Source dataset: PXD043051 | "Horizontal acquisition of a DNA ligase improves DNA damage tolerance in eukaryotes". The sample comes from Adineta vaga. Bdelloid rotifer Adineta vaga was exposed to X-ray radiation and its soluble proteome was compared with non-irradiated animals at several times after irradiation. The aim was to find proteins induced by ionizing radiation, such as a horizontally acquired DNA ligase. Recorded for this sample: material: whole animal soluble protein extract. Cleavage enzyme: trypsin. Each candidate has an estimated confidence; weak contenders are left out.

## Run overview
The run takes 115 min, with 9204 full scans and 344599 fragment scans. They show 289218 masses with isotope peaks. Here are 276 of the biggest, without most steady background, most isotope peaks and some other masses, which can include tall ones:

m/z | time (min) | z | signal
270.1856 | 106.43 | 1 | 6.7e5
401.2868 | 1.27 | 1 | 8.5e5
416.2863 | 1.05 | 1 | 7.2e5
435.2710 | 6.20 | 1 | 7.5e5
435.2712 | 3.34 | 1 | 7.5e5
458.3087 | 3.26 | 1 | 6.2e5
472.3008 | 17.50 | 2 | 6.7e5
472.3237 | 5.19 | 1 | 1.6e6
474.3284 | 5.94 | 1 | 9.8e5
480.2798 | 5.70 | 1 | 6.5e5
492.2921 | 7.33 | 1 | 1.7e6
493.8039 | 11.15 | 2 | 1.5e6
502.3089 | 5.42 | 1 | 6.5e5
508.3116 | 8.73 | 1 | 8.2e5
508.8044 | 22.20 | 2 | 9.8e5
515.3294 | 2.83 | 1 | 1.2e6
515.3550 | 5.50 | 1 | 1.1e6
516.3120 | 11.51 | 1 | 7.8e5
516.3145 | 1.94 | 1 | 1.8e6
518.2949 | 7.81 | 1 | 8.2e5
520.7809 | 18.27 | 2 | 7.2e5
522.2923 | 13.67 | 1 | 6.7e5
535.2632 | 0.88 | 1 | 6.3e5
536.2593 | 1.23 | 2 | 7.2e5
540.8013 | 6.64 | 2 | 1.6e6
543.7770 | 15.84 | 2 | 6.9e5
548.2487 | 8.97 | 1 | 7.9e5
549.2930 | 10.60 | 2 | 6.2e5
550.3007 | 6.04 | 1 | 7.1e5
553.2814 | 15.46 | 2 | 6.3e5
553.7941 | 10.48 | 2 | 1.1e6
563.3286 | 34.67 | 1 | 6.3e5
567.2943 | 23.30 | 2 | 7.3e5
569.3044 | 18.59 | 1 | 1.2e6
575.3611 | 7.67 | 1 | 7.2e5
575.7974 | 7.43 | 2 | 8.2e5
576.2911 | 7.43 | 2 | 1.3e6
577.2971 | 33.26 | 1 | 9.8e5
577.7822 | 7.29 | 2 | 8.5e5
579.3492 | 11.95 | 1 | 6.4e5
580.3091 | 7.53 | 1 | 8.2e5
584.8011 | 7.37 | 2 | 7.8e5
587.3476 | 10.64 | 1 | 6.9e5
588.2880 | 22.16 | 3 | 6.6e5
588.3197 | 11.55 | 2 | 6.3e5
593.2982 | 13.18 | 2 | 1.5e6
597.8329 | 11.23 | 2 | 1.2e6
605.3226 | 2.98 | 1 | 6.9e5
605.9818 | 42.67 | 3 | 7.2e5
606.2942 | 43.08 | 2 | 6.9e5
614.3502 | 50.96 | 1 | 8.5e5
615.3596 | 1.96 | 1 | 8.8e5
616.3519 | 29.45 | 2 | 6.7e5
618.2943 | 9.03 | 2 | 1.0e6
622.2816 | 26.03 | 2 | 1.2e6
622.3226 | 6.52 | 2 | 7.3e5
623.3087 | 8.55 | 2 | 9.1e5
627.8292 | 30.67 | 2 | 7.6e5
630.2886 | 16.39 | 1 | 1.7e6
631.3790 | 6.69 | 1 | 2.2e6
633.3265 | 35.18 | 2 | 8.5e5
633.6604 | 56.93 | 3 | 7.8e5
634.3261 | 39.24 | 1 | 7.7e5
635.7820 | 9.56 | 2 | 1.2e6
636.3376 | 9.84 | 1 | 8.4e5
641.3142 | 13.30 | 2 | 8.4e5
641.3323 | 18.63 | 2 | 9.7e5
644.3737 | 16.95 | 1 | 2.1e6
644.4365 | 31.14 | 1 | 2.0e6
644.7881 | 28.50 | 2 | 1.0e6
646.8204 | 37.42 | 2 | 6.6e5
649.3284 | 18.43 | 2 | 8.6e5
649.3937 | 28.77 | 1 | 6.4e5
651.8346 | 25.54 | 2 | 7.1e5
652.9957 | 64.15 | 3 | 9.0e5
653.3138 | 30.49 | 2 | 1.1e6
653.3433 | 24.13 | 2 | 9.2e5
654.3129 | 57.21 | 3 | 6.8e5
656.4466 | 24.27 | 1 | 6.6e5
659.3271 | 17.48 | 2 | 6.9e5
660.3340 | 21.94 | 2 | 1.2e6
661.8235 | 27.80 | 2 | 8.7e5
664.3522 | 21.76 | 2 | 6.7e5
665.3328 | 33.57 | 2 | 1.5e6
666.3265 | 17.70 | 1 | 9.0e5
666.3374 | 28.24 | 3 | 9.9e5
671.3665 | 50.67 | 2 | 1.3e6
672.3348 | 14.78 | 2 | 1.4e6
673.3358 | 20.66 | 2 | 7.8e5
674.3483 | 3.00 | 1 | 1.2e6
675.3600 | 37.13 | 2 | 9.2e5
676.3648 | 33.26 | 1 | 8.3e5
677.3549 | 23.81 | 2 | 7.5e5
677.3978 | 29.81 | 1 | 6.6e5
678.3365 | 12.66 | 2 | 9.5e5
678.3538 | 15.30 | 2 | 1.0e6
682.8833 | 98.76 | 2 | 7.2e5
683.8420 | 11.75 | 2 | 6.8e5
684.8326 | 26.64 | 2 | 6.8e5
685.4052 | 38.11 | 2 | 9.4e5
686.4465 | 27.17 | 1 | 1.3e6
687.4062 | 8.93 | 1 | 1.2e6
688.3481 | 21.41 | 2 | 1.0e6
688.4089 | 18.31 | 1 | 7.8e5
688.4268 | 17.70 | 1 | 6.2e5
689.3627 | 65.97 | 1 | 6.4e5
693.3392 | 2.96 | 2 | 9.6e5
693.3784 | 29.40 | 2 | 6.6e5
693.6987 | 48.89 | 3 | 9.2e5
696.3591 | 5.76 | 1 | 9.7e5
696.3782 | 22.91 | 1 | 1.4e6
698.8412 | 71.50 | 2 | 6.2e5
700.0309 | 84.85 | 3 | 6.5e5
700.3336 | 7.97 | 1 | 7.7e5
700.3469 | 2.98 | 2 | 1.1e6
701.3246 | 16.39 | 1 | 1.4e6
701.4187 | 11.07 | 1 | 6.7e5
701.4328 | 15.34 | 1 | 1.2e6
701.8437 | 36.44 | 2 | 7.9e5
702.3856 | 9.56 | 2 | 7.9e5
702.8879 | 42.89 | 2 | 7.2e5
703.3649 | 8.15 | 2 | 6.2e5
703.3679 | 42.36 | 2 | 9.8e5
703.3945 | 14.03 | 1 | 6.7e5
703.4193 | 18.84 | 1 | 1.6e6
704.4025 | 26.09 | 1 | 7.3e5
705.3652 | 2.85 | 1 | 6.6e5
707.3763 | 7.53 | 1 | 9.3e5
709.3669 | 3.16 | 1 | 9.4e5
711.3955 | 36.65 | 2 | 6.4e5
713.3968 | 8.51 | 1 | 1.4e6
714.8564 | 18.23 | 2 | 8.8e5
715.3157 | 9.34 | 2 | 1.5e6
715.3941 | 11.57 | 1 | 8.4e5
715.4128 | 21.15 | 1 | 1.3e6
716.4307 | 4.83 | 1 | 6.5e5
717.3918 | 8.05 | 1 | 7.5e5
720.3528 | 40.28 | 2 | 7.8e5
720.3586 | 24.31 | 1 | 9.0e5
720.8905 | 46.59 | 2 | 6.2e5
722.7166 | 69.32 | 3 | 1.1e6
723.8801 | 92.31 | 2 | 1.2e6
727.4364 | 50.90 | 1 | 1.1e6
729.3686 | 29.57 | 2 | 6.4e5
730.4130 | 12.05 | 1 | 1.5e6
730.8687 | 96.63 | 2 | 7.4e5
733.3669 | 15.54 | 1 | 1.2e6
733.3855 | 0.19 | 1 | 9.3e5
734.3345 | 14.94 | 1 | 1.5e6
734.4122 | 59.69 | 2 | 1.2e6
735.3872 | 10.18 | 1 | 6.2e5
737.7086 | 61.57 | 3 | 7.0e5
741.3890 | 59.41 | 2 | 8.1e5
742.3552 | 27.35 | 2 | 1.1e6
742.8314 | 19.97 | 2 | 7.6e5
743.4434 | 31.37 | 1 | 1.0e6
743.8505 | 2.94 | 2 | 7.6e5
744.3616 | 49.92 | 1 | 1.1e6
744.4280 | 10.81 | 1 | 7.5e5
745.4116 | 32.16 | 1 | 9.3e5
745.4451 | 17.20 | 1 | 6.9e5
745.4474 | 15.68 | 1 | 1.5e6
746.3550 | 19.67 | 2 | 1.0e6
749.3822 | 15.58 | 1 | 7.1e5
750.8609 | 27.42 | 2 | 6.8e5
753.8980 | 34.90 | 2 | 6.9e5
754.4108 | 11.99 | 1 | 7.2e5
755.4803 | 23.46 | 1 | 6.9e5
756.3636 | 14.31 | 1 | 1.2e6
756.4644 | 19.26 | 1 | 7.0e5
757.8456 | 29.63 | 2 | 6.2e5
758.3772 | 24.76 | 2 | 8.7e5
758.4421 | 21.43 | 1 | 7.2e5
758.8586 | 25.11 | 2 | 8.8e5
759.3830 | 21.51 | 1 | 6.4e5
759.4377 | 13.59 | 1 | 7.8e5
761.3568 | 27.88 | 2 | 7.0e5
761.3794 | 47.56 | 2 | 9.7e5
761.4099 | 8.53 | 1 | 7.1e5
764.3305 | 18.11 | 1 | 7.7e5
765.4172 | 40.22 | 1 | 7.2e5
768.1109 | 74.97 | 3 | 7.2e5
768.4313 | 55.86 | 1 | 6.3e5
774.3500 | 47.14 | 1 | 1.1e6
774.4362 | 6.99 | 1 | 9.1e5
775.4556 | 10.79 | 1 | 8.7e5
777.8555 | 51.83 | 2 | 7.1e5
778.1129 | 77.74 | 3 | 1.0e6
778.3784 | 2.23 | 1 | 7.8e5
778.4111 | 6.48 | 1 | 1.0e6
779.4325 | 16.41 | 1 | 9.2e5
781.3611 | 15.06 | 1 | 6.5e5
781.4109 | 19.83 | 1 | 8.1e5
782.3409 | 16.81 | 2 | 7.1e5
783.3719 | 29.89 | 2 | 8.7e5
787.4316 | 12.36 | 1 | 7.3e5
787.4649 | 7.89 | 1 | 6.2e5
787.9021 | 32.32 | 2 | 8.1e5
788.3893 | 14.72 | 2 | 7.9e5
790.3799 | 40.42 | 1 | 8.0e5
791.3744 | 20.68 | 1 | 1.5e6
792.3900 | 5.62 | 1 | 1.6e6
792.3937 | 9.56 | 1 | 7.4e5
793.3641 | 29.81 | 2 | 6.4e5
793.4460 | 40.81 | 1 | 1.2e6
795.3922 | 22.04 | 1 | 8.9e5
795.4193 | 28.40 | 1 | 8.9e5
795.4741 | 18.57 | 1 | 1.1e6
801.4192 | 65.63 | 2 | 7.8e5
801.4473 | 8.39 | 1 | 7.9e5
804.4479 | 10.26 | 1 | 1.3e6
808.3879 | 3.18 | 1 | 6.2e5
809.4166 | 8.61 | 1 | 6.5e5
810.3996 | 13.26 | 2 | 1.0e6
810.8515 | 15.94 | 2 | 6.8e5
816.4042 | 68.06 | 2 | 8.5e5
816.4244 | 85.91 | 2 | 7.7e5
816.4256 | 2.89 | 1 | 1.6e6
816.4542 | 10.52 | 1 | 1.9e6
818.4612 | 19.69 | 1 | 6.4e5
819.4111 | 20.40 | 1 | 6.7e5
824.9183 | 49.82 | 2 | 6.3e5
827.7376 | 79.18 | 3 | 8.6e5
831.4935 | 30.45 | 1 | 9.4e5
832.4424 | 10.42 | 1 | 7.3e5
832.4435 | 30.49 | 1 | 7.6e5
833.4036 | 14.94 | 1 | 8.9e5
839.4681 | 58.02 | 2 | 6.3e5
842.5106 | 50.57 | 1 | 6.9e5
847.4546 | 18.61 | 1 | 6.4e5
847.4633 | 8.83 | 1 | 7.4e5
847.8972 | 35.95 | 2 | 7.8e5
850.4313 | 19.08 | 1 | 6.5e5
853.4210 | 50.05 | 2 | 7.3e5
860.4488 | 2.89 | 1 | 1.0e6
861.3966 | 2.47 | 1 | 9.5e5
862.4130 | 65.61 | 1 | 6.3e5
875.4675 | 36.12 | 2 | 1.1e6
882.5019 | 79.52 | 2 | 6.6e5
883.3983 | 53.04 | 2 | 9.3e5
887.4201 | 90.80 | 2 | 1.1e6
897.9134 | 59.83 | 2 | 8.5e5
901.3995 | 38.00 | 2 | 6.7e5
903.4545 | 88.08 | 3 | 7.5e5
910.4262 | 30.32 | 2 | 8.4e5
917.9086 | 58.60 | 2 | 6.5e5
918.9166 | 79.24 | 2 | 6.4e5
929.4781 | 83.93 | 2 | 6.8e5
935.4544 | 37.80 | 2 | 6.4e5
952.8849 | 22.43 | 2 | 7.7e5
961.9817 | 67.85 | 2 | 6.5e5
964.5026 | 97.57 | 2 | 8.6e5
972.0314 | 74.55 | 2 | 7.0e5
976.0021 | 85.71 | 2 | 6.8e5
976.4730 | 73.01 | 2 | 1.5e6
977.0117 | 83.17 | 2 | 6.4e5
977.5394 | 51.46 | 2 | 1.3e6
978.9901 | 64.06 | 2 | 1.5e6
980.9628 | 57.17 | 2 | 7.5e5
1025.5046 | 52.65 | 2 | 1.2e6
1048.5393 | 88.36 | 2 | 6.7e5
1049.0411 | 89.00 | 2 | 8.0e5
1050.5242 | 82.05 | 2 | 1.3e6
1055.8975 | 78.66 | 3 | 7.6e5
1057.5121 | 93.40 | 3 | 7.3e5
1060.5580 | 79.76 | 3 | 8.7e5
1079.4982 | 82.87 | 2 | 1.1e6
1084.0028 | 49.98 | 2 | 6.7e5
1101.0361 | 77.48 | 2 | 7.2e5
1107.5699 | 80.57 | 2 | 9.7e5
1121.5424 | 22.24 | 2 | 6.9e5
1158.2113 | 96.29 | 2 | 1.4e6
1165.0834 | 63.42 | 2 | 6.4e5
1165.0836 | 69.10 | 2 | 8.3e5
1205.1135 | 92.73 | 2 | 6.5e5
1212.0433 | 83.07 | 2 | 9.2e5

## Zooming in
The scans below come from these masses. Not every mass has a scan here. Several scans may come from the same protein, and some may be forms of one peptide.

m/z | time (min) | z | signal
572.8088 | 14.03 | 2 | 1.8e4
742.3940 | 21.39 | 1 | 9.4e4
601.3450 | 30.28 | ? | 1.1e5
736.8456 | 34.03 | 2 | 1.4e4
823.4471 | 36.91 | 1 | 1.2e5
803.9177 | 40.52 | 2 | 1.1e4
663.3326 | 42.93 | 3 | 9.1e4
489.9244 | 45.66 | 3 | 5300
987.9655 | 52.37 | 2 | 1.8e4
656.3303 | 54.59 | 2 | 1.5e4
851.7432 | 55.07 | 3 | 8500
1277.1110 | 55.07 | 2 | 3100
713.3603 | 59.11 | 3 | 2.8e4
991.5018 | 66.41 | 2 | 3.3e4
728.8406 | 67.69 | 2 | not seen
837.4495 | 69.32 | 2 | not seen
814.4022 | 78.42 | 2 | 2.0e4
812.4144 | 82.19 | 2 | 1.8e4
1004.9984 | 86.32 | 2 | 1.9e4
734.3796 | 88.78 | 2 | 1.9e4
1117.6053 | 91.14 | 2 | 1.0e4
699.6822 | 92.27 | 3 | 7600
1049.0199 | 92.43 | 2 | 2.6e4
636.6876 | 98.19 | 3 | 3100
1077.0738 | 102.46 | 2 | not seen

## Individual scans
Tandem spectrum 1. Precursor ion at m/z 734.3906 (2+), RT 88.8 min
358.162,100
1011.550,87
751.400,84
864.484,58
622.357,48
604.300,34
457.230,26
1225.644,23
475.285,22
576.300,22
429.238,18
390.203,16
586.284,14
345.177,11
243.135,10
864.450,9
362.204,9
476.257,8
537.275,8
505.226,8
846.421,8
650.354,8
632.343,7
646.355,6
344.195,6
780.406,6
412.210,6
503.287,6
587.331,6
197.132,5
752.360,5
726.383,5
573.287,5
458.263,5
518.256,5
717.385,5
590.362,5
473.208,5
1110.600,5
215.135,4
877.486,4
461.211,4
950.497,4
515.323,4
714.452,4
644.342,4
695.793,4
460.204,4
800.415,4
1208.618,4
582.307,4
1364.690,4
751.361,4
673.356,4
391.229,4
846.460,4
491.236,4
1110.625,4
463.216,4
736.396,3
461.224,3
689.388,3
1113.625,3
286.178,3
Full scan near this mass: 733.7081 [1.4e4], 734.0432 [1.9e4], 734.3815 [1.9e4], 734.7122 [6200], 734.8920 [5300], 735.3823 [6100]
Rank 1: none found

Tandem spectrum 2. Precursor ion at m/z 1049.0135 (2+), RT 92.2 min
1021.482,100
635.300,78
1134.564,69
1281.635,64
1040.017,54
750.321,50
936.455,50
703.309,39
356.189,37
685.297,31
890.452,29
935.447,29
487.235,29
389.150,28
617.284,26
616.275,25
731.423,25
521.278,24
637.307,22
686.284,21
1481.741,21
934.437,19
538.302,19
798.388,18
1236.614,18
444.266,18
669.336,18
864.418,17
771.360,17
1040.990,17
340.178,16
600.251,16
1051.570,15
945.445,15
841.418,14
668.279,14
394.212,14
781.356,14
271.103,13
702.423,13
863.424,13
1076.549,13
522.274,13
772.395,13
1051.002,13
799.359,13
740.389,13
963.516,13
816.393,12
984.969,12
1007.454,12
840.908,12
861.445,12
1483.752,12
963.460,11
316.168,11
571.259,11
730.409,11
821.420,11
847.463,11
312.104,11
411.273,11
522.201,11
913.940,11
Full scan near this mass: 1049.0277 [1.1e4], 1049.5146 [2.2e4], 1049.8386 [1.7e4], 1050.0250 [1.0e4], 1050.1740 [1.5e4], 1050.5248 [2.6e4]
Rank 1: LNQMESIFLSALDMYGHK
Match probability: 0.99
Other contenders: none in contention
Annotated peaks: 356.189 b3; 389.150 internal-QME; 487.235 b4; 616.275 b5; 635.300 y5; 685.297 b6-H2O; 686.284 b6-NH3; 703.309 b6; 750.321 y6; 798.388 b7-H2O; 799.359 b7-NH3; 816.393 b7; 863.424 y7; 934.437 y8; 935.447 y16++; 945.445 b8-H2O; 963.460 b8; 1021.482 y9; 1040.017 parent-H2O++; 1076.549 b9; 1134.564 y10; 1281.635 y11; 1481.741 y13

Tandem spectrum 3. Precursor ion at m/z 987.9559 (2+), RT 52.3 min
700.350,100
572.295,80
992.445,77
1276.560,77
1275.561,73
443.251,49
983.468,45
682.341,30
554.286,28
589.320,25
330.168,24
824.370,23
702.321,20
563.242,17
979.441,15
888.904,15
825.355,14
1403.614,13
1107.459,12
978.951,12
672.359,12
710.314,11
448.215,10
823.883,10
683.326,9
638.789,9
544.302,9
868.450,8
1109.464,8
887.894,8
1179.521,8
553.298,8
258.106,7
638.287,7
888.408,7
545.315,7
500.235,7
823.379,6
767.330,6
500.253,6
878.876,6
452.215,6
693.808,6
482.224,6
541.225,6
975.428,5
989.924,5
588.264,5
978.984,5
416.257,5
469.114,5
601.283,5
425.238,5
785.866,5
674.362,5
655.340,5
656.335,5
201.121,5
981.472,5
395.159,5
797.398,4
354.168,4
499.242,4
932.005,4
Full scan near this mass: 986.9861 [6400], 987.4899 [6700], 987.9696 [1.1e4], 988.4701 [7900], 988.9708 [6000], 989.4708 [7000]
Rank 1: TVELEQPADPANFDSDAR
Match probability: 0.99
Other contenders: none in contention
Annotated peaks: 201.121 b2; 258.106 internal-EQ; 330.168 b3; 425.238 b4-H2O; 443.251 b4; 448.215 y4; 452.215 internal-PADPA; 500.235 internal-ELEQ; 544.302 a5; 554.286 b5-H2O; 563.242 y5; 572.295 b5; 638.287 y12++; 638.789 y12++ isotope; 672.359 a6; 682.341 b6-H2O; 683.326 b6-NH3; 693.808 y13-NH3++; 700.350 b6; 702.321 y13++; 710.314 y6; 797.398 b7; 823.379 y15++; 823.883 y15++ isotope; 868.450 b8; 878.876 y16-H2O++; 887.894 y16++; 975.428 y9-NH3; 978.951 parent-H2O++; 979.441 parent-NH3++; 983.468 b9; 992.445 y9; 1107.459 y10; 1275.561 y12; 1276.560 y12 isotope; 1403.614 y13

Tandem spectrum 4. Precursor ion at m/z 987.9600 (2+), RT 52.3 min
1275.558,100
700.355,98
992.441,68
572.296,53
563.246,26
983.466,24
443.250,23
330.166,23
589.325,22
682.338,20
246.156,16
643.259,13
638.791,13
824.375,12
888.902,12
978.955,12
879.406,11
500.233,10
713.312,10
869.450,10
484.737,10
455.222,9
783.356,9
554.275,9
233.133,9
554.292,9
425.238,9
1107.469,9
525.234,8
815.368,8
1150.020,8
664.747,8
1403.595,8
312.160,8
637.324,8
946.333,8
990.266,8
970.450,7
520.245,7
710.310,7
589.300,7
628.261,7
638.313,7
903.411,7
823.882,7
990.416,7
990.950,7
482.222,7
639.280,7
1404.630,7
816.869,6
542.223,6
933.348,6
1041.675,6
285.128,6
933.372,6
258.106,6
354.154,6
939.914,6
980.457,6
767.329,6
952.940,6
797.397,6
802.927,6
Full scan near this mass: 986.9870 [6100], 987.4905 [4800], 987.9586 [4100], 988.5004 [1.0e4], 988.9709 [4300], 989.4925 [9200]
Same precursor as scan 3 and at about the same time. Recurring here: that scan's b6, b7, b9, y5, y6, y9, y10 and y12.
Rank 1: TVELEQPADPANFDSDAR
Match probability: 0.99
Other contenders: none in contention
Annotated peaks: 246.156 y2; 258.106 internal-EQ; 330.166 b3; 425.238 b4-H2O; 443.250 b4; 500.233 internal-ELEQ; 563.246 y5; 572.296 b5; 682.338 b6-H2O; 700.355 b6; 710.310 y6; 797.397 b7; 978.955 parent-H2O++; 983.466 b9; 992.441 y9; 1107.469 y10; 1275.558 y12

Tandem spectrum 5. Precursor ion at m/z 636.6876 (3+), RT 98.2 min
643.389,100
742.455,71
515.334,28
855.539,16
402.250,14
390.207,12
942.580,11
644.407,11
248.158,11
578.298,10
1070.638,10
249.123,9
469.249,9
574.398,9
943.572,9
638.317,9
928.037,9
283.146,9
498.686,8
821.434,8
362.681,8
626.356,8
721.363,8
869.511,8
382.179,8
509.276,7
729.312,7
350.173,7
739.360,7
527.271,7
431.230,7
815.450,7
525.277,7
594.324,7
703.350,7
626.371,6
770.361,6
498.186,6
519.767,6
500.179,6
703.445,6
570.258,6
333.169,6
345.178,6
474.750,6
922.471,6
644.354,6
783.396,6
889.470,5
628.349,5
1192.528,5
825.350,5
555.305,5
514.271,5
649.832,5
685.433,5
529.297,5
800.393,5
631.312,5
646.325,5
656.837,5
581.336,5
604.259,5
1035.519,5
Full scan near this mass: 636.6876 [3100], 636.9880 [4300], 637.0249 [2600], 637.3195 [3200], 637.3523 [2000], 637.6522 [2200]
Rank 1: E(me)VFFTTVQSLVQLVQR
Match probability: 0.85
Other contenders: other (prob. 0.15)
Annotated peaks: 249.123 internal-FT; 350.173 internal-FTT; 390.207 b3; 402.250 y3; 515.334 y4; 626.356 y5-NH3; 638.317 b5; 643.389 y5; 721.363 b6-H2O; 739.360 b6; 742.455 y6; 855.539 y7; 942.580 y8; 1035.519 b9-H2O; 1070.638 y9

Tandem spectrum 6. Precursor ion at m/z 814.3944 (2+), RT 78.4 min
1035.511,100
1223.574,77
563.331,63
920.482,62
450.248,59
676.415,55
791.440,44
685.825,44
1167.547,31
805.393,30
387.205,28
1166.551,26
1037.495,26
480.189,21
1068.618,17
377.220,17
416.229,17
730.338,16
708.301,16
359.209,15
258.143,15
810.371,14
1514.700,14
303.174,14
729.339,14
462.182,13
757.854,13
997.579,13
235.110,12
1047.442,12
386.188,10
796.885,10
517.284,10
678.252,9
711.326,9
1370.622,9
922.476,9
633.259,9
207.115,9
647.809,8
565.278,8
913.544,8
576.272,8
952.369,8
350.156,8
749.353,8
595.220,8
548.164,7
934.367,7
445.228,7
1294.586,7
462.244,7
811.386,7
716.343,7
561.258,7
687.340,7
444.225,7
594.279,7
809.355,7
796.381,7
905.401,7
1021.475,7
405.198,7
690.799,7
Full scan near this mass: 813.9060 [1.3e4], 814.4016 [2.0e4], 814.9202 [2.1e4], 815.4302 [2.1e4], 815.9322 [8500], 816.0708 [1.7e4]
Rank 1: IGSFGMDEDLLFQR
Match probability: 0.99
Other contenders: none in contention
Annotated peaks: 207.115 internal-SF-CO; 235.110 internal-SF; 258.143 b3; 303.174 y2; 387.205 b4-H2O; 444.225 b5-H2O; 450.248 y3; 563.331 y4; 676.415 y5; 685.825 y11++; 708.301 b7; 729.339 y12++; 757.854 y13++; 791.440 y6; 805.393 parent-H2O++; 920.482 y7; 934.367 b9-H2O; 952.369 b9; 1035.511 y8; 1047.442 b10-H2O; 1166.551 y9; 1167.547 y9 isotope; 1223.574 y10; 1370.622 y11; 1514.700 y13

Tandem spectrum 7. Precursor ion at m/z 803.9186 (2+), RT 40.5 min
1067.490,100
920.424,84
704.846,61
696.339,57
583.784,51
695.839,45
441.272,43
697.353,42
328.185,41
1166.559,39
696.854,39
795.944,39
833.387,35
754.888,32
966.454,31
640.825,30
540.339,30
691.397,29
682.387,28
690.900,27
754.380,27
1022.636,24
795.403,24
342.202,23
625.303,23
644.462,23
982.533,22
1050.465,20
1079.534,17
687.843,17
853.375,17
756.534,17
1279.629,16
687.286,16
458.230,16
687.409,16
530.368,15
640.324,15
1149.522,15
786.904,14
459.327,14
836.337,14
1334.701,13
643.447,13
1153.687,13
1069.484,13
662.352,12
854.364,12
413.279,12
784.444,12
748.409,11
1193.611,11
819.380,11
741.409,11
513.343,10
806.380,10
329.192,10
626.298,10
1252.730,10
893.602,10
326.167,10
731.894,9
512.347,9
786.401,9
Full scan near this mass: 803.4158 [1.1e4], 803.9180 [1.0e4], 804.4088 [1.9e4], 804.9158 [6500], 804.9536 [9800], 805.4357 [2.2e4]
Rank 1: VVEIVFSHANYNSK
Match probability: 0.99
Other contenders: none in contention
Annotated peaks: 328.185 b3; 342.202 internal-VEI; 413.279 a4; 441.272 b4; 512.347 a5; 540.339 b5; 583.784 y10++; 640.324 y11++; 687.409 b6; 695.839 y12-H2O++; 696.339 y6; 704.846 y12++; 754.380 y13++; 754.888 y13++ isotope; 795.403 parent-NH3++; 833.387 y7; 920.424 y8; 982.533 b9; 1050.465 y9-NH3; 1067.490 y9; 1149.522 y10-NH3; 1166.559 y10; 1279.629 y11

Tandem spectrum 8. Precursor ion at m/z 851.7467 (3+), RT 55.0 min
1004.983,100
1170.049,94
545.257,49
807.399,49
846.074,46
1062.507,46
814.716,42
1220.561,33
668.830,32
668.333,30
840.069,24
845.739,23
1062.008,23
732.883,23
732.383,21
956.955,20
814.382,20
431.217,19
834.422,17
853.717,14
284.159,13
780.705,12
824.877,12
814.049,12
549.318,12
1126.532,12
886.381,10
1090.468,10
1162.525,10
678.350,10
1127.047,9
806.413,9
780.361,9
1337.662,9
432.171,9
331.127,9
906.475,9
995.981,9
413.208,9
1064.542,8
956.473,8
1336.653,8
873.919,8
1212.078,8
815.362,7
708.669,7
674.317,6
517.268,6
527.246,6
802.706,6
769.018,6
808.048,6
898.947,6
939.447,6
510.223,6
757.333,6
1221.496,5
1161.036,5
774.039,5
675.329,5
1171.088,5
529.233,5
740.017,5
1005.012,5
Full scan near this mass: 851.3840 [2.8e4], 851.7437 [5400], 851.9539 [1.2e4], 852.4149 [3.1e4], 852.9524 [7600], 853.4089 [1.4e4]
Rank 1: ITSENPDEGFKPSSGTVEELNFR
Match probability: 0.99
Other contenders: none in contention
Annotated peaks: 284.159 b3-H2O; 331.127 internal-SEN; 413.208 b4-H2O; 431.217 b4; 432.171 internal-TSEN; 527.246 b5-H2O; 545.257 b5; 549.318 y4; 668.333 y12++; 668.830 y12++ isotope; 674.317 internal-PDEGFK; 678.350 y5; 732.383 y13++; 732.883 y13++ isotope; 757.333 b7; 807.399 y6; 814.049 y22+++; 814.382 y22+++ isotope; 814.716 y22+++ 2nd isotope; 815.362 b16-H2O++; 834.422 y15++; 845.739 parent-H2O+++; 846.074 parent-NH3+++; 873.919 b17++; 886.381 b8; 898.947 y16++; 906.475 y7; 956.473 y17++; 995.981 y18-H2O++; 1004.983 y18++; 1062.008 y19++; 1062.507 y19++ isotope; 1064.542 y9; 1090.468 b10; 1126.532 y20++; 1161.036 y21-H2O++; 1170.049 y21++; 1220.561 y22++

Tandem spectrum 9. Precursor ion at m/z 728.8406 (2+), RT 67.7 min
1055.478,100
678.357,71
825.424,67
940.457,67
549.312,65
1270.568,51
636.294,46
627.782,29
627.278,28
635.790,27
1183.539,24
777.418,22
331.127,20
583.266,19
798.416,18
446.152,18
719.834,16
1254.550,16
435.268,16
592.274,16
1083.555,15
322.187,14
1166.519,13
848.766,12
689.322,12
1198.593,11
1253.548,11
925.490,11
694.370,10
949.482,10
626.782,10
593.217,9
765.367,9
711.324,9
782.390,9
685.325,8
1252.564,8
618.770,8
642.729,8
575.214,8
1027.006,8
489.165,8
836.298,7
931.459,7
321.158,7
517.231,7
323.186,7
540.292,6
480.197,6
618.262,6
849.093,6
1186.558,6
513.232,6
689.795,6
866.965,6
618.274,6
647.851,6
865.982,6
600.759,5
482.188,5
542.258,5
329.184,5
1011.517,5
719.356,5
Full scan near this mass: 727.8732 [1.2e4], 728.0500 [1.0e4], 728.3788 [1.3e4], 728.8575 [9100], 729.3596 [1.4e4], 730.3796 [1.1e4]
Rank 1: STGRDDFENLFR
Match probability: 0.99
Other contenders: none in contention
Annotated peaks: 322.187 y2; 435.268 y3; 517.231 b5; 549.312 y4; 678.357 y5; 685.325 y11++; 719.834 parent-H2O++; 825.424 y6; 940.457 y7; 1055.478 y8

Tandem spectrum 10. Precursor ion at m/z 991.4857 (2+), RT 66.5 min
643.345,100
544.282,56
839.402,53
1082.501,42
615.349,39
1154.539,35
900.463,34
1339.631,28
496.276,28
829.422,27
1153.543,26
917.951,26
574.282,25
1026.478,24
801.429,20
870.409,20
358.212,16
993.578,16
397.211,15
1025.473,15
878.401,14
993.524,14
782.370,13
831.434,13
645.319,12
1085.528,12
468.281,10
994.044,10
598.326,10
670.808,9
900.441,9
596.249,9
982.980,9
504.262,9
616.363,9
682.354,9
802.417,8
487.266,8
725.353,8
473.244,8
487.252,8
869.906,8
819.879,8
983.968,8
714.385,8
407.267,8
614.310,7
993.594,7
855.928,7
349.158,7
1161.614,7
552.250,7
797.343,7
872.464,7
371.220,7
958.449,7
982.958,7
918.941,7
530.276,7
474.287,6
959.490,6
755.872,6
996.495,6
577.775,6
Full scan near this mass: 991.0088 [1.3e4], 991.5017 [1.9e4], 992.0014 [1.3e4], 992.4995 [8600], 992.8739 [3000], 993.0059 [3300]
Rank 1: FPVEAVWAGWGHASENPK
Match probability: 0.99
Other contenders: none in contention
Annotated peaks: 358.212 y3; 397.211 internal-PVEA; 473.244 b4; 487.252 y4; 496.276 internal-PVEAV; 544.282 b5; 574.282 y5; 615.349 a6; 643.345 b6; 645.319 y6; 682.354 internal-PVEAVW; 782.370 y7; 801.429 a7; 819.879 y15++; 829.422 b7; 839.402 y8; 869.906 b16++; 872.464 a8; 900.463 b8; 917.951 y17++; 982.958 parent-NH3++; 1025.473 y9; 1082.501 y10; 1153.543 y11; 1154.539 y11 isotope; 1339.631 y12

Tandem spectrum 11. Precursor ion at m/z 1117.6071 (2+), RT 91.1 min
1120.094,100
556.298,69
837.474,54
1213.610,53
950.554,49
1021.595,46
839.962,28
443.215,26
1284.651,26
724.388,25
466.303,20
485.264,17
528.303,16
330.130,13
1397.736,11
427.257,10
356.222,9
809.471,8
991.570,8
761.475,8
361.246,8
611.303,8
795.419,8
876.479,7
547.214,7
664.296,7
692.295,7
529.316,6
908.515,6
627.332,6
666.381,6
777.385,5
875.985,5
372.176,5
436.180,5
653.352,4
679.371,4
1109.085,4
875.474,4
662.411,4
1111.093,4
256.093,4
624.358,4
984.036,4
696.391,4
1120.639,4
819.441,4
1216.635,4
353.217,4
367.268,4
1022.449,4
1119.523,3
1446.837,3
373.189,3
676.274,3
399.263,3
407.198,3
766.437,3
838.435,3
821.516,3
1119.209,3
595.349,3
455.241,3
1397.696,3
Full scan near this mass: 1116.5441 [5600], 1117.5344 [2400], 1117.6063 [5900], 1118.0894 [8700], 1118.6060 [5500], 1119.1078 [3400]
Rank 1: IIEEAPAIIAPPEILEQMEK
Match probability: 0.50
Other contenders: IIEEAPAIIAPPEIIEQMEK (prob. 0.50)
Leucine and isoleucine cannot be told apart here.
Annotated peaks (best match): 330.130 internal-EEA; 353.217 internal-APAI; 356.222 b3; 372.176 internal-IEE; 407.198 y3; 443.215 internal-IEEA; 466.303 internal-PAIIA; 485.264 b4; 528.303 a5; 556.298 b5; 653.352 b6; 664.296 y5; 679.371 internal-PPEILE; 696.391 a7; 724.388 b7; 777.385 y6; 837.474 b8; 839.962 y15++; 875.474 y16++; 950.554 b9; 1021.595 b10; 1109.085 parent-NH3++; 1213.610 y10; 1284.651 y11; 1397.736 y12

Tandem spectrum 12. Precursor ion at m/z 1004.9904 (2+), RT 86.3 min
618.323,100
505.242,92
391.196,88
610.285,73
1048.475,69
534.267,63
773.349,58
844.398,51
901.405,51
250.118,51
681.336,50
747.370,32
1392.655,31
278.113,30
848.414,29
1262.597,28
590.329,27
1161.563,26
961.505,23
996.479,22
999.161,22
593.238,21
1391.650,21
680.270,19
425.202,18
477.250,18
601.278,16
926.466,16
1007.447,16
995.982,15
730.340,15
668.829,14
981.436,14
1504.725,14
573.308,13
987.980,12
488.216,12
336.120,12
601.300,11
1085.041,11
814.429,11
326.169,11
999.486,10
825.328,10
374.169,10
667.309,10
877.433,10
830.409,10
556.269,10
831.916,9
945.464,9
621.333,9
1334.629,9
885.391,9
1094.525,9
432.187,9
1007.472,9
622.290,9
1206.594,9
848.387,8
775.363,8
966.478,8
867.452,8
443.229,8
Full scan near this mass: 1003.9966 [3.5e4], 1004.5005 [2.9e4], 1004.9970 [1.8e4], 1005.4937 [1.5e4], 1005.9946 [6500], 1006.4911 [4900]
Rank 1: NYLNIETLFQYGQYDK
Match probability: 0.99
Other contenders: none in contention
Annotated peaks: 250.118 a2; 278.113 b2; 374.169 b3-NH3; 391.196 b3; 425.202 y3; 488.216 b4-NH3; 505.242 b4; 590.329 a5; 601.300 b5-NH3; 610.285 y5; 618.323 b5; 730.340 b6-NH3; 747.370 b6; 773.349 y6; 830.409 b7-H2O; 848.414 b7; 901.405 y7; 961.505 b8; 995.982 parent-H2O++; 996.479 parent-NH3++; 1048.475 y8; 1161.563 y9; 1262.597 y10; 1391.650 y11; 1392.655 y11 isotope; 1504.725 y12

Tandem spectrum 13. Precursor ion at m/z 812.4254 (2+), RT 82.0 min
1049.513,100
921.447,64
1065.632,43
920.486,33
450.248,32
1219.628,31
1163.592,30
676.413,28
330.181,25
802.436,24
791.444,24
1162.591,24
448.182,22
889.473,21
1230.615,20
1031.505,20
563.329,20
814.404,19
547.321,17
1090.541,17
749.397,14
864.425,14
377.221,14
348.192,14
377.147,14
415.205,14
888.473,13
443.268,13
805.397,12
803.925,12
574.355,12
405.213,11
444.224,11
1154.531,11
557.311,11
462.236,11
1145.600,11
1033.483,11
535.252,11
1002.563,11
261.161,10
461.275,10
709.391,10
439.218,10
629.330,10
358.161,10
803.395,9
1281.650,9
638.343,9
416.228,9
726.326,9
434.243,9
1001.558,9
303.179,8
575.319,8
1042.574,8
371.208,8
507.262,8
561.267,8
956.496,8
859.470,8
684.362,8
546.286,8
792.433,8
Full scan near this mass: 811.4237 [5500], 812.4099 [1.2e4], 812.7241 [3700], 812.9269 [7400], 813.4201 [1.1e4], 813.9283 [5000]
Rank 1: IGSFGIEEDLLFQR
Match probability: 0.99
Other contenders: none in contention
Annotated peaks: 303.179 y2; 358.161 internal-EDL; 377.221 a4; 405.213 b4; 434.243 a5; 444.224 b5-H2O; 450.248 y3; 462.236 b5; 547.321 a6; 557.311 b6-H2O; 563.329 y4; 575.319 b6; 676.413 y5; 791.444 y6; 920.486 y7; 1031.505 y8-H2O; 1049.513 y8; 1145.600 y9-NH3; 1162.591 y9; 1163.592 y9 isotope; 1219.628 y10

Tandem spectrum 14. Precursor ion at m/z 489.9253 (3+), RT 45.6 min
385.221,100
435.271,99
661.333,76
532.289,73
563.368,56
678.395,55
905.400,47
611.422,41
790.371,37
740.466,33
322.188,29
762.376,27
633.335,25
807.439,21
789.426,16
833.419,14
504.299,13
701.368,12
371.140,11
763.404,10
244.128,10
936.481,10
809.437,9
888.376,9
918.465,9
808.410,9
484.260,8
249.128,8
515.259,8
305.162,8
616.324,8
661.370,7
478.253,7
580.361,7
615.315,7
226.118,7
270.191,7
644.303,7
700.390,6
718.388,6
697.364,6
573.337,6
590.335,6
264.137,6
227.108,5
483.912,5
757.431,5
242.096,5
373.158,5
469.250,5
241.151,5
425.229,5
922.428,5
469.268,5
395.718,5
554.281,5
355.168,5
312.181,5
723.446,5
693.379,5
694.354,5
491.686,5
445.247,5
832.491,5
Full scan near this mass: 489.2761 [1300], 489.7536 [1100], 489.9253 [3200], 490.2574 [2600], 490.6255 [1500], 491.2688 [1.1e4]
Rank 1: RLDFEEDKIFR
Match probability: 0.99
Other contenders: none in contention
Annotated peaks: 244.128 internal-DK; 270.191 b2; 305.162 y2-NH3; 322.188 y2; 385.221 b3; 435.271 y3; 515.259 b4-NH3; 532.289 b4; 563.368 y4; 633.335 a5; 644.303 b5-NH3; 661.333 b5; 661.370 y5-NH3; 678.395 y5; 762.376 a6; 789.426 y6-H2O; 790.371 b6; 807.439 y6; 888.376 b7-NH3; 905.400 b7; 918.465 y7-H2O; 936.481 y7

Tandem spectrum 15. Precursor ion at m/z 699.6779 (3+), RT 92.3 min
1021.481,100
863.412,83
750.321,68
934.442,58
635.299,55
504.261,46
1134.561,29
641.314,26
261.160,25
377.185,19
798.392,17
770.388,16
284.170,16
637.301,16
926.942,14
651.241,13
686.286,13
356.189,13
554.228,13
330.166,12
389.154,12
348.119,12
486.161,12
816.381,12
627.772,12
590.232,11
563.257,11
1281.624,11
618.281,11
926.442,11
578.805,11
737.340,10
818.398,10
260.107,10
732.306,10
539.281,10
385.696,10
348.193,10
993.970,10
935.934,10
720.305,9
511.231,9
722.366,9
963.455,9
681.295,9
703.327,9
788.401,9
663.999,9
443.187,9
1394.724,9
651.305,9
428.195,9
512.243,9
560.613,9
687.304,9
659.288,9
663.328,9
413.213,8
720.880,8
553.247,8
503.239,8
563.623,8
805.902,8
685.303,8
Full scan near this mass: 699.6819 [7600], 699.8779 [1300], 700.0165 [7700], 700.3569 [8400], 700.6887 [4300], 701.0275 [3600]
The same neutral mass as scan 2, at another charge and at about the same time. Recurring here: that scan's b8, y5, y6, y7, y8, y9, y10 and y11.
Rank 1: LNQMESIFLSALDMYGHK
Match probability: 0.99
Other contenders: none in contention
Annotated peaks: 260.107 internal-QM; 261.160 internal-IF; 284.170 y2; 330.166 internal-ESI; 348.119 internal-MES; 348.193 internal-SIF; 356.189 b3; 504.261 y4; 618.281 y5-NH3; 635.299 y5; 641.314 y11++; 685.303 b6-H2O; 686.286 b6-NH3; 732.306 y6-H2O; 750.321 y6; 798.392 b7-H2O; 805.902 y14++; 816.381 b7; 863.412 y7; 926.442 y16-H2O++; 926.942 y16-NH3++; 934.442 y8; 963.455 b8; 1021.481 y9; 1134.561 y10; 1281.624 y11; 1394.724 y12

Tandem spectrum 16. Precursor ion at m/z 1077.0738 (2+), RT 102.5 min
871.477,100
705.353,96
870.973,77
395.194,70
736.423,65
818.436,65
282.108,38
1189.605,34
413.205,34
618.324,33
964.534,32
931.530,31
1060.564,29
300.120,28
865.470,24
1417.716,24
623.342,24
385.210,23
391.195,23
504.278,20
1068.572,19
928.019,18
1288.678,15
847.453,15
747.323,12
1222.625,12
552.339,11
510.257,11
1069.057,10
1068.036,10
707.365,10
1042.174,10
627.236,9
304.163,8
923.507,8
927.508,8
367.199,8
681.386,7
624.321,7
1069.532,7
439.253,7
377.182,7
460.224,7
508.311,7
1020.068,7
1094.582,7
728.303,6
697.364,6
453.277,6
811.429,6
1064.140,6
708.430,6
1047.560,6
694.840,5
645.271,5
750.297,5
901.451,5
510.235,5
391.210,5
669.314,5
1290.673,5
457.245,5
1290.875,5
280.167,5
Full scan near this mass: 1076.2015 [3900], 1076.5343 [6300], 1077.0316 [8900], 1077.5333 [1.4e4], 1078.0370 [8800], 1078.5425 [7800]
Rank 1: DPSLPLLEVEEILSNISER
Match probability: 0.99
Other contenders: none in contention
Annotated peaks: 282.108 b3-H2O; 300.120 b3; 304.163 y2; 385.210 a4; 391.195 y3; 395.194 b4-H2O; 413.205 b4; 504.278 y4; 508.311 internal-PSLPL; 510.257 b5; 552.339 internal-PLLEV; 618.324 y5; 623.342 b6; 681.386 internal-PLLEVE; 705.353 y6; 708.430 a7; 736.423 b7; 818.436 y7; 847.453 b8-H2O; 865.470 b8; 870.973 y15++; 871.477 y15++ isotope; 927.508 y16++; 931.530 y8; 964.534 b9; 1060.564 y9; 1068.572 parent-NH3++; 1189.605 y10; 1222.625 b11; 1288.678 y11; 1417.716 y12

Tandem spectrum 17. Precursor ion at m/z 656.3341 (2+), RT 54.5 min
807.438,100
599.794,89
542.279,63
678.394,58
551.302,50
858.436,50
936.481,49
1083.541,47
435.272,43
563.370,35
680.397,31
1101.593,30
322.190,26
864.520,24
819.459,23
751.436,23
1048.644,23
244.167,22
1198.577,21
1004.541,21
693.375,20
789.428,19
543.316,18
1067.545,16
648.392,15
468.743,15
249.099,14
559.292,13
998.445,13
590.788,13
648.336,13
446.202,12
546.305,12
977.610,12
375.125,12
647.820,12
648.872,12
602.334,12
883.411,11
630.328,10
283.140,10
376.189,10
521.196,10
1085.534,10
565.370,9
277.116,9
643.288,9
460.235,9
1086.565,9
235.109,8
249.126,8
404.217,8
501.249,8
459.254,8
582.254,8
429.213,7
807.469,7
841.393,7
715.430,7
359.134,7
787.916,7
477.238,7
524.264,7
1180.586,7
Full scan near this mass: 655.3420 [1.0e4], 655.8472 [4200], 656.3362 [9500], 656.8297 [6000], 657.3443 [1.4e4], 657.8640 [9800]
Compared with scan 14, the neutral mass is about 156.10 Da lighter. Shared peaks include scan 14's y2, y3, y4, y5, y6 and y7. Shifted by that mass: scan 14's b4 to 376.189 (b3 here).
Rank 1: LDFEEDKIFR
Match probability: 0.99
Other contenders: none in contention
Annotated peaks: 322.190 y2; 376.189 b3; 404.217 y6++; 435.272 y3; 460.235 y7-NH3++; 468.743 y7++; 542.279 y8++; 563.370 y4; 590.788 y9-H2O++; 599.794 y9++; 647.820 parent-NH3++; 678.394 y5; 789.428 y6-H2O; 807.438 y6; 936.481 y7; 1083.541 y8; 1180.586 y9-H2O; 1198.577 y9

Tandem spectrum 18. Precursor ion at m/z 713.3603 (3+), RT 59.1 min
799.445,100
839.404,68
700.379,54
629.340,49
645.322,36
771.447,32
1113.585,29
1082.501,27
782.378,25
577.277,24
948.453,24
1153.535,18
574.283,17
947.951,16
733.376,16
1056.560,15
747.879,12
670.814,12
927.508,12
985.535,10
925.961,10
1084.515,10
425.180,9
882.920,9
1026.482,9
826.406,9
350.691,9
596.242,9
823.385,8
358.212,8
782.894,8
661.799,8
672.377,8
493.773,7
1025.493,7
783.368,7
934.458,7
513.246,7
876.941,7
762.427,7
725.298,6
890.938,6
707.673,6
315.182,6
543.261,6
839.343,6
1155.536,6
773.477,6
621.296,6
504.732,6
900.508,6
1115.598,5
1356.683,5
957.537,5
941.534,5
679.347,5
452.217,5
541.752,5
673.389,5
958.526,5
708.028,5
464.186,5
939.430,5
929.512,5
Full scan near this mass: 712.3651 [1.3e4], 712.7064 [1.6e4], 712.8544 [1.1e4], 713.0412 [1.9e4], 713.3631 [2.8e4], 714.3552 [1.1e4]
Against scan 10, the neutral mass is about 156.10 Da heavier. Recurring here: that scan's y3, y5, y6, y7, y8, y9, y10 and y11. Shifted by that mass: scan 10's b4 to 629.340 (b5 here), b5 to 700.379 (b6 here), b6 to 799.445 (b7 here), b7 to 985.535 (b8 here), b8 to 1056.560 (b9 here).
Rank 1: RFPVEAVWAGWGHASENPK
Match probability: 0.99
Other contenders: none in contention
Annotated peaks: 350.691 b6++; 358.212 y3; 425.180 internal-HASE; 504.732 y9-NH3++; 513.246 y9++; 541.752 y10++; 574.283 y5; 577.277 y11++; 629.340 b5; 645.322 y6; 661.799 y12-NH3++; 700.379 b6; 707.673 parent-NH3+++; 771.447 a7; 782.378 y7; 782.894 b14++; 799.445 b7; 826.406 b15++; 839.404 y8; 890.938 b16++; 939.430 b17-NH3++; 947.951 b17++; 948.453 b17++ isotope; 957.537 a8; 985.535 b8; 1025.493 y9; 1056.560 b9; 1082.501 y10; 1113.585 b10; 1153.535 y11; 1356.683 b12

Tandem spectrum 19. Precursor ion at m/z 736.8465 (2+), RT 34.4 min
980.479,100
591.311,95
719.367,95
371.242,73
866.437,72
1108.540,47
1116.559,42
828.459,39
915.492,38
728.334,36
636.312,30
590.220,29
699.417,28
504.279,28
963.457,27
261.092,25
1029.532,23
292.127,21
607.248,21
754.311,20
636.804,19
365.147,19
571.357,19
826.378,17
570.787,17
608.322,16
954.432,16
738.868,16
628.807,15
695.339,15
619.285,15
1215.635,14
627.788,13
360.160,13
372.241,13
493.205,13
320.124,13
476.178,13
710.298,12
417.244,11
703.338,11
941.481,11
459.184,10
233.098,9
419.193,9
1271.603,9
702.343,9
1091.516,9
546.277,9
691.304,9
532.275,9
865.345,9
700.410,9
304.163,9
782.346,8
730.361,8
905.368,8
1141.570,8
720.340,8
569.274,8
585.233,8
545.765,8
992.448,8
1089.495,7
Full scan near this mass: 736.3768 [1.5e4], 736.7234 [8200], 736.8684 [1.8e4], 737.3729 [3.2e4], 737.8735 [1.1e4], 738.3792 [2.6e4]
Rank 1: SNYQNFQSSLER
Match probability: 0.99
Other contenders: none in contention
Annotated peaks: 292.127 internal-YQ; 304.163 y2; 365.147 b3; 417.244 y3; 476.178 b4-NH3; 493.205 b4; 504.279 y4; 545.765 y9-H2O++; 590.220 b5-NH3; 591.311 y5; 607.248 b5; 627.788 y10-NH3++; 636.312 y10++; 702.343 y6-NH3; 719.367 y6; 728.334 parent-NH3++; 754.311 b6; 865.345 b7-NH3; 866.437 y7; 963.457 y8-NH3; 980.479 y8; 1091.516 y9-NH3; 1108.540 y9; 1271.603 y10
Looks chimeric with: EEC(cam)TQMYLDER/2 at m/z 737.30, with 532.275 y4; 695.339 y5; 826.378 y6; 954.432 y7

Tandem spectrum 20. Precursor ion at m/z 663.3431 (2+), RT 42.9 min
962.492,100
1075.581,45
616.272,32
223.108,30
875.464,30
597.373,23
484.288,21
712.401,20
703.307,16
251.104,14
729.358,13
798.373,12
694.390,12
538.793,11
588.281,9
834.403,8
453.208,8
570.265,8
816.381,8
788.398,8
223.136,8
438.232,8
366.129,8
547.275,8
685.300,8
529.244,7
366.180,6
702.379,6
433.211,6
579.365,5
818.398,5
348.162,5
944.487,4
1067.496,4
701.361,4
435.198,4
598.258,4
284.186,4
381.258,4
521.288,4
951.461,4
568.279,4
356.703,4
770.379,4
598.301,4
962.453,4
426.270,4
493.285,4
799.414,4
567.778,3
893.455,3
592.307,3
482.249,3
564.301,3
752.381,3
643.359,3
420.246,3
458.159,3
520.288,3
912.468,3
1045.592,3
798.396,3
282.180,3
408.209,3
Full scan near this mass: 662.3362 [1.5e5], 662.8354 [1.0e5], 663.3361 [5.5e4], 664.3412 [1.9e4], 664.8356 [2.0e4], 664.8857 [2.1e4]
Rank 1: SYISYDLHSIK
Match probability: 0.99
Other contenders: none in contention
Annotated peaks: 223.108 a2; 251.104 b2; 356.703 y6++; 366.129 internal-SYD; 366.180 internal-DLH; 433.211 b4-H2O; 438.232 y7++; 453.208 internal-DLHS; 484.288 y4; 529.244 internal-YDLH; 579.365 y5-H2O; 597.373 y5; 694.390 y6-H2O; 712.401 y6; 875.464 y7; 944.487 y8-H2O; 962.492 y8; 1075.581 y9

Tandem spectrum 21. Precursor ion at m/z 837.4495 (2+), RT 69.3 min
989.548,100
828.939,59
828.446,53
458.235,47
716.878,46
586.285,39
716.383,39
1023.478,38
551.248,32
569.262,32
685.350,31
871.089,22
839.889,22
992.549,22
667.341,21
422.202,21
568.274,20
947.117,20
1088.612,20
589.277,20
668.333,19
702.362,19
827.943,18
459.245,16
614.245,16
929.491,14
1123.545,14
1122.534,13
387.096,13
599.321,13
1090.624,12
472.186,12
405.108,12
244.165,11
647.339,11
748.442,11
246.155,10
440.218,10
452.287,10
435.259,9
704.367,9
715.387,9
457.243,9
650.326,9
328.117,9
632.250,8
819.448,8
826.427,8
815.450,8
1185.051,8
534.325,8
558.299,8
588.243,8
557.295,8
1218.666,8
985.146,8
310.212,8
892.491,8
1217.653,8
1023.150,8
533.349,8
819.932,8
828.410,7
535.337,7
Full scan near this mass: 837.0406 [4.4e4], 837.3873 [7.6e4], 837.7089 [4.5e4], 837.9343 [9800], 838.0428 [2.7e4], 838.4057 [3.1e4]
Rank 1: QVQTEVPGSPIFLMK
Match probability: 0.90
Other contenders: none in contention
Annotated peaks: 440.218 b4-NH3; 457.243 b4; 568.274 b5-H2O; 569.262 b5-NH3; 586.285 b5; 599.321 internal-PGSPIF; 667.341 b6-H2O; 668.333 b6-NH3; 685.350 b6; 715.387 y13-NH3++; 748.442 y6; 828.446 parent-H2O++; 828.939 parent-NH3++; 892.491 y8; 989.548 y9; 1088.612 y10; 1217.653 y11; 1218.666 y11 isotope

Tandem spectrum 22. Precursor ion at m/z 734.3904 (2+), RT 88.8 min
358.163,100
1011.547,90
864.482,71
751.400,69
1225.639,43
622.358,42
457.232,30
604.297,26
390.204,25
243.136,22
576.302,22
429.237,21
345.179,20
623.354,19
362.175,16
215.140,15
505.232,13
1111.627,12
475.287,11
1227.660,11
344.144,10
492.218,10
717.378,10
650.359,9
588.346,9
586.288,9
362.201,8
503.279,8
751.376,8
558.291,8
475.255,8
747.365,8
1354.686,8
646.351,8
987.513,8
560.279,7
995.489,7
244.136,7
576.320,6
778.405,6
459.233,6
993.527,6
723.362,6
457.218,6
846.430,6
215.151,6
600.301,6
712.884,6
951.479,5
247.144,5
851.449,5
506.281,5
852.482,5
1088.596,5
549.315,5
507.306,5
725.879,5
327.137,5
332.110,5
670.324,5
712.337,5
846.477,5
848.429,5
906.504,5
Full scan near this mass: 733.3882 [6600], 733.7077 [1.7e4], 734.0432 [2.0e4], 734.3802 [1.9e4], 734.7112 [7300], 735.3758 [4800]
Rank 1: unassigned

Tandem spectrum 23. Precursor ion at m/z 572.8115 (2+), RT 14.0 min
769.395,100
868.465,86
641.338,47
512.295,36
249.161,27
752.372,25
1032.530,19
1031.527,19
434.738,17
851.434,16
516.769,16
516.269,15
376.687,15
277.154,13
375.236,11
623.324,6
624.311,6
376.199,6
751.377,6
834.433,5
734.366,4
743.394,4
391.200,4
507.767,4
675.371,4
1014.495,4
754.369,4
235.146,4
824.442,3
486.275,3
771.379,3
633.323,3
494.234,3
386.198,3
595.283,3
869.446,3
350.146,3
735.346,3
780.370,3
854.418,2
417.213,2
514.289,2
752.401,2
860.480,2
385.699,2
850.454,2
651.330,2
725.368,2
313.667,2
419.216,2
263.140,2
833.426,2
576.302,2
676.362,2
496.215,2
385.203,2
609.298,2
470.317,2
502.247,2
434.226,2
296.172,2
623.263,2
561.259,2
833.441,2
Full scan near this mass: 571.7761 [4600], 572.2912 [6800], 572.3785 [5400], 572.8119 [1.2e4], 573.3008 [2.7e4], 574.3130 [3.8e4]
Rank 1: LYVQEHTVR
Match probability: 0.99
Other contenders: none in contention
Annotated peaks: 235.146 internal-YV-CO; 249.161 a2; 263.140 internal-YV; 277.154 b2; 375.236 y3; 376.199 y6-H2O++; 376.687 b6-H2O++; 385.203 y6++; 385.699 b6++; 391.200 internal-YVQ; 434.738 y7++; 486.275 b4-H2O; 494.234 internal-VQEH; 496.215 internal-QEHT; 512.295 y4; 516.269 y8++; 516.769 y8++ isotope; 623.324 y5-H2O; 624.311 y5-NH3; 633.323 b5; 641.338 y5; 751.377 y6-H2O; 752.372 b6-H2O; 769.395 y6; 850.454 y7-H2O; 851.434 y7-NH3; 854.418 b7-NH3; 868.465 y7; 1014.495 y8-NH3; 1031.527 y8; 1032.530 y8 isotope

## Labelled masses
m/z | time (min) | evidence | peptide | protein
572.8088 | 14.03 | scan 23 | LYVQEHTVR | Acetyl-CoA carboxylase (A0A813NZW9)
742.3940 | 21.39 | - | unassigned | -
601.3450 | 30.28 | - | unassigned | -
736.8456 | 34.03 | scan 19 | SNYQNFQSSLER | Acetyl-CoA carboxylase (A0A813NZW9)
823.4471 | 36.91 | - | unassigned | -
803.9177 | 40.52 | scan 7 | VVEIVFSHANYNSK | Acetyl-CoA carboxylase (A0A813NZW9)
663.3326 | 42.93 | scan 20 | SYISYDLHSIK | Acetyl-CoA carboxylase (A0A813NZW9)
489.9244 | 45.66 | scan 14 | RLDFEEDKIFR | Acetyl-CoA carboxylase (A0A813NZW9)
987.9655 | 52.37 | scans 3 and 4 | TVELEQPADPANFDSDAR | a variant or close relative of Acetyl-CoA carboxylase (A0A813NZW9)
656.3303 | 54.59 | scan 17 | LDFEEDKIFR | Acetyl-CoA carboxylase (A0A813NZW9)
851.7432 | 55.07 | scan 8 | ITSENPDEGFKPSSGTVEELNFR | Acetyl-CoA carboxylase (A0A813NZW9)
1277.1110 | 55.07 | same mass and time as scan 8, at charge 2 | ITSENPDEGFKPSSGTVEELNFR | Acetyl-CoA carboxylase (A0A813NZW9)
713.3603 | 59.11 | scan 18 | RFPVEAVWAGWGHASENPK | Acetyl-CoA carboxylase (A0A813NZW9)
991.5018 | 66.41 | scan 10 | FPVEAVWAGWGHASENPK | Acetyl-CoA carboxylase (A0A813NZW9)
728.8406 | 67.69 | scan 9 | STGRDDFENLFR | a variant or close relative of Acetyl-CoA carboxylase (A0A813NZW9)
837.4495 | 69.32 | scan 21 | QVQTEVPGSPIFLMK | Acetyl-CoA carboxylase (A0A813NZW9)
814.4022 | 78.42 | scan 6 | IGSFGMDEDLLFQR | a variant or close relative of Acetyl-CoA carboxylase (A0A813NZW9)
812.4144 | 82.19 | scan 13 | IGSFGIEEDLLFQR | a variant or close relative of Acetyl-CoA carboxylase (A0A813NZW9)
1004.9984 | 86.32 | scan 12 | NYLNIETLFQYGQYDK | a variant or close relative of Acetyl-CoA carboxylase (A0A813NZW9)
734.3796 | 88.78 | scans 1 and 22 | unassigned | -
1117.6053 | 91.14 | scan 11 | IIEEAPAIIAPPEILEQMEK (I or L uncertain) | a variant or close relative of Acetyl-CoA carboxylase (A0A813NZW9)
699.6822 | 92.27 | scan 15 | LNQMESIFLSALDMYGHK | a variant or close relative of Acetyl-CoA carboxylase (A0A813NZW9)
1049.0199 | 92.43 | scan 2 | LNQMESIFLSALDMYGHK | a variant or close relative of Acetyl-CoA carboxylase (A0A813NZW9)
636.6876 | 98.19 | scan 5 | E(me)VFFTTVQSLVQLVQR | Acetyl-CoA carboxylase (A0A813NZW9)
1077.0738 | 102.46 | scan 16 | DPSLPLLEVEEILSNISER | Acetyl-CoA carboxylase (A0A813NZW9)

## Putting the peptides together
- Scans 2, 3, 4, 5, 6, 7, 8, 9, 10, 11, 12, 13, 14, 15, 16, 17, 18, 19, 20, 21 and 23: 19 peptides of Acetyl-CoA carboxylase (EDS130_LOCUS11305, A0A813NZW9, Adineta ricciae) or of its close relatives.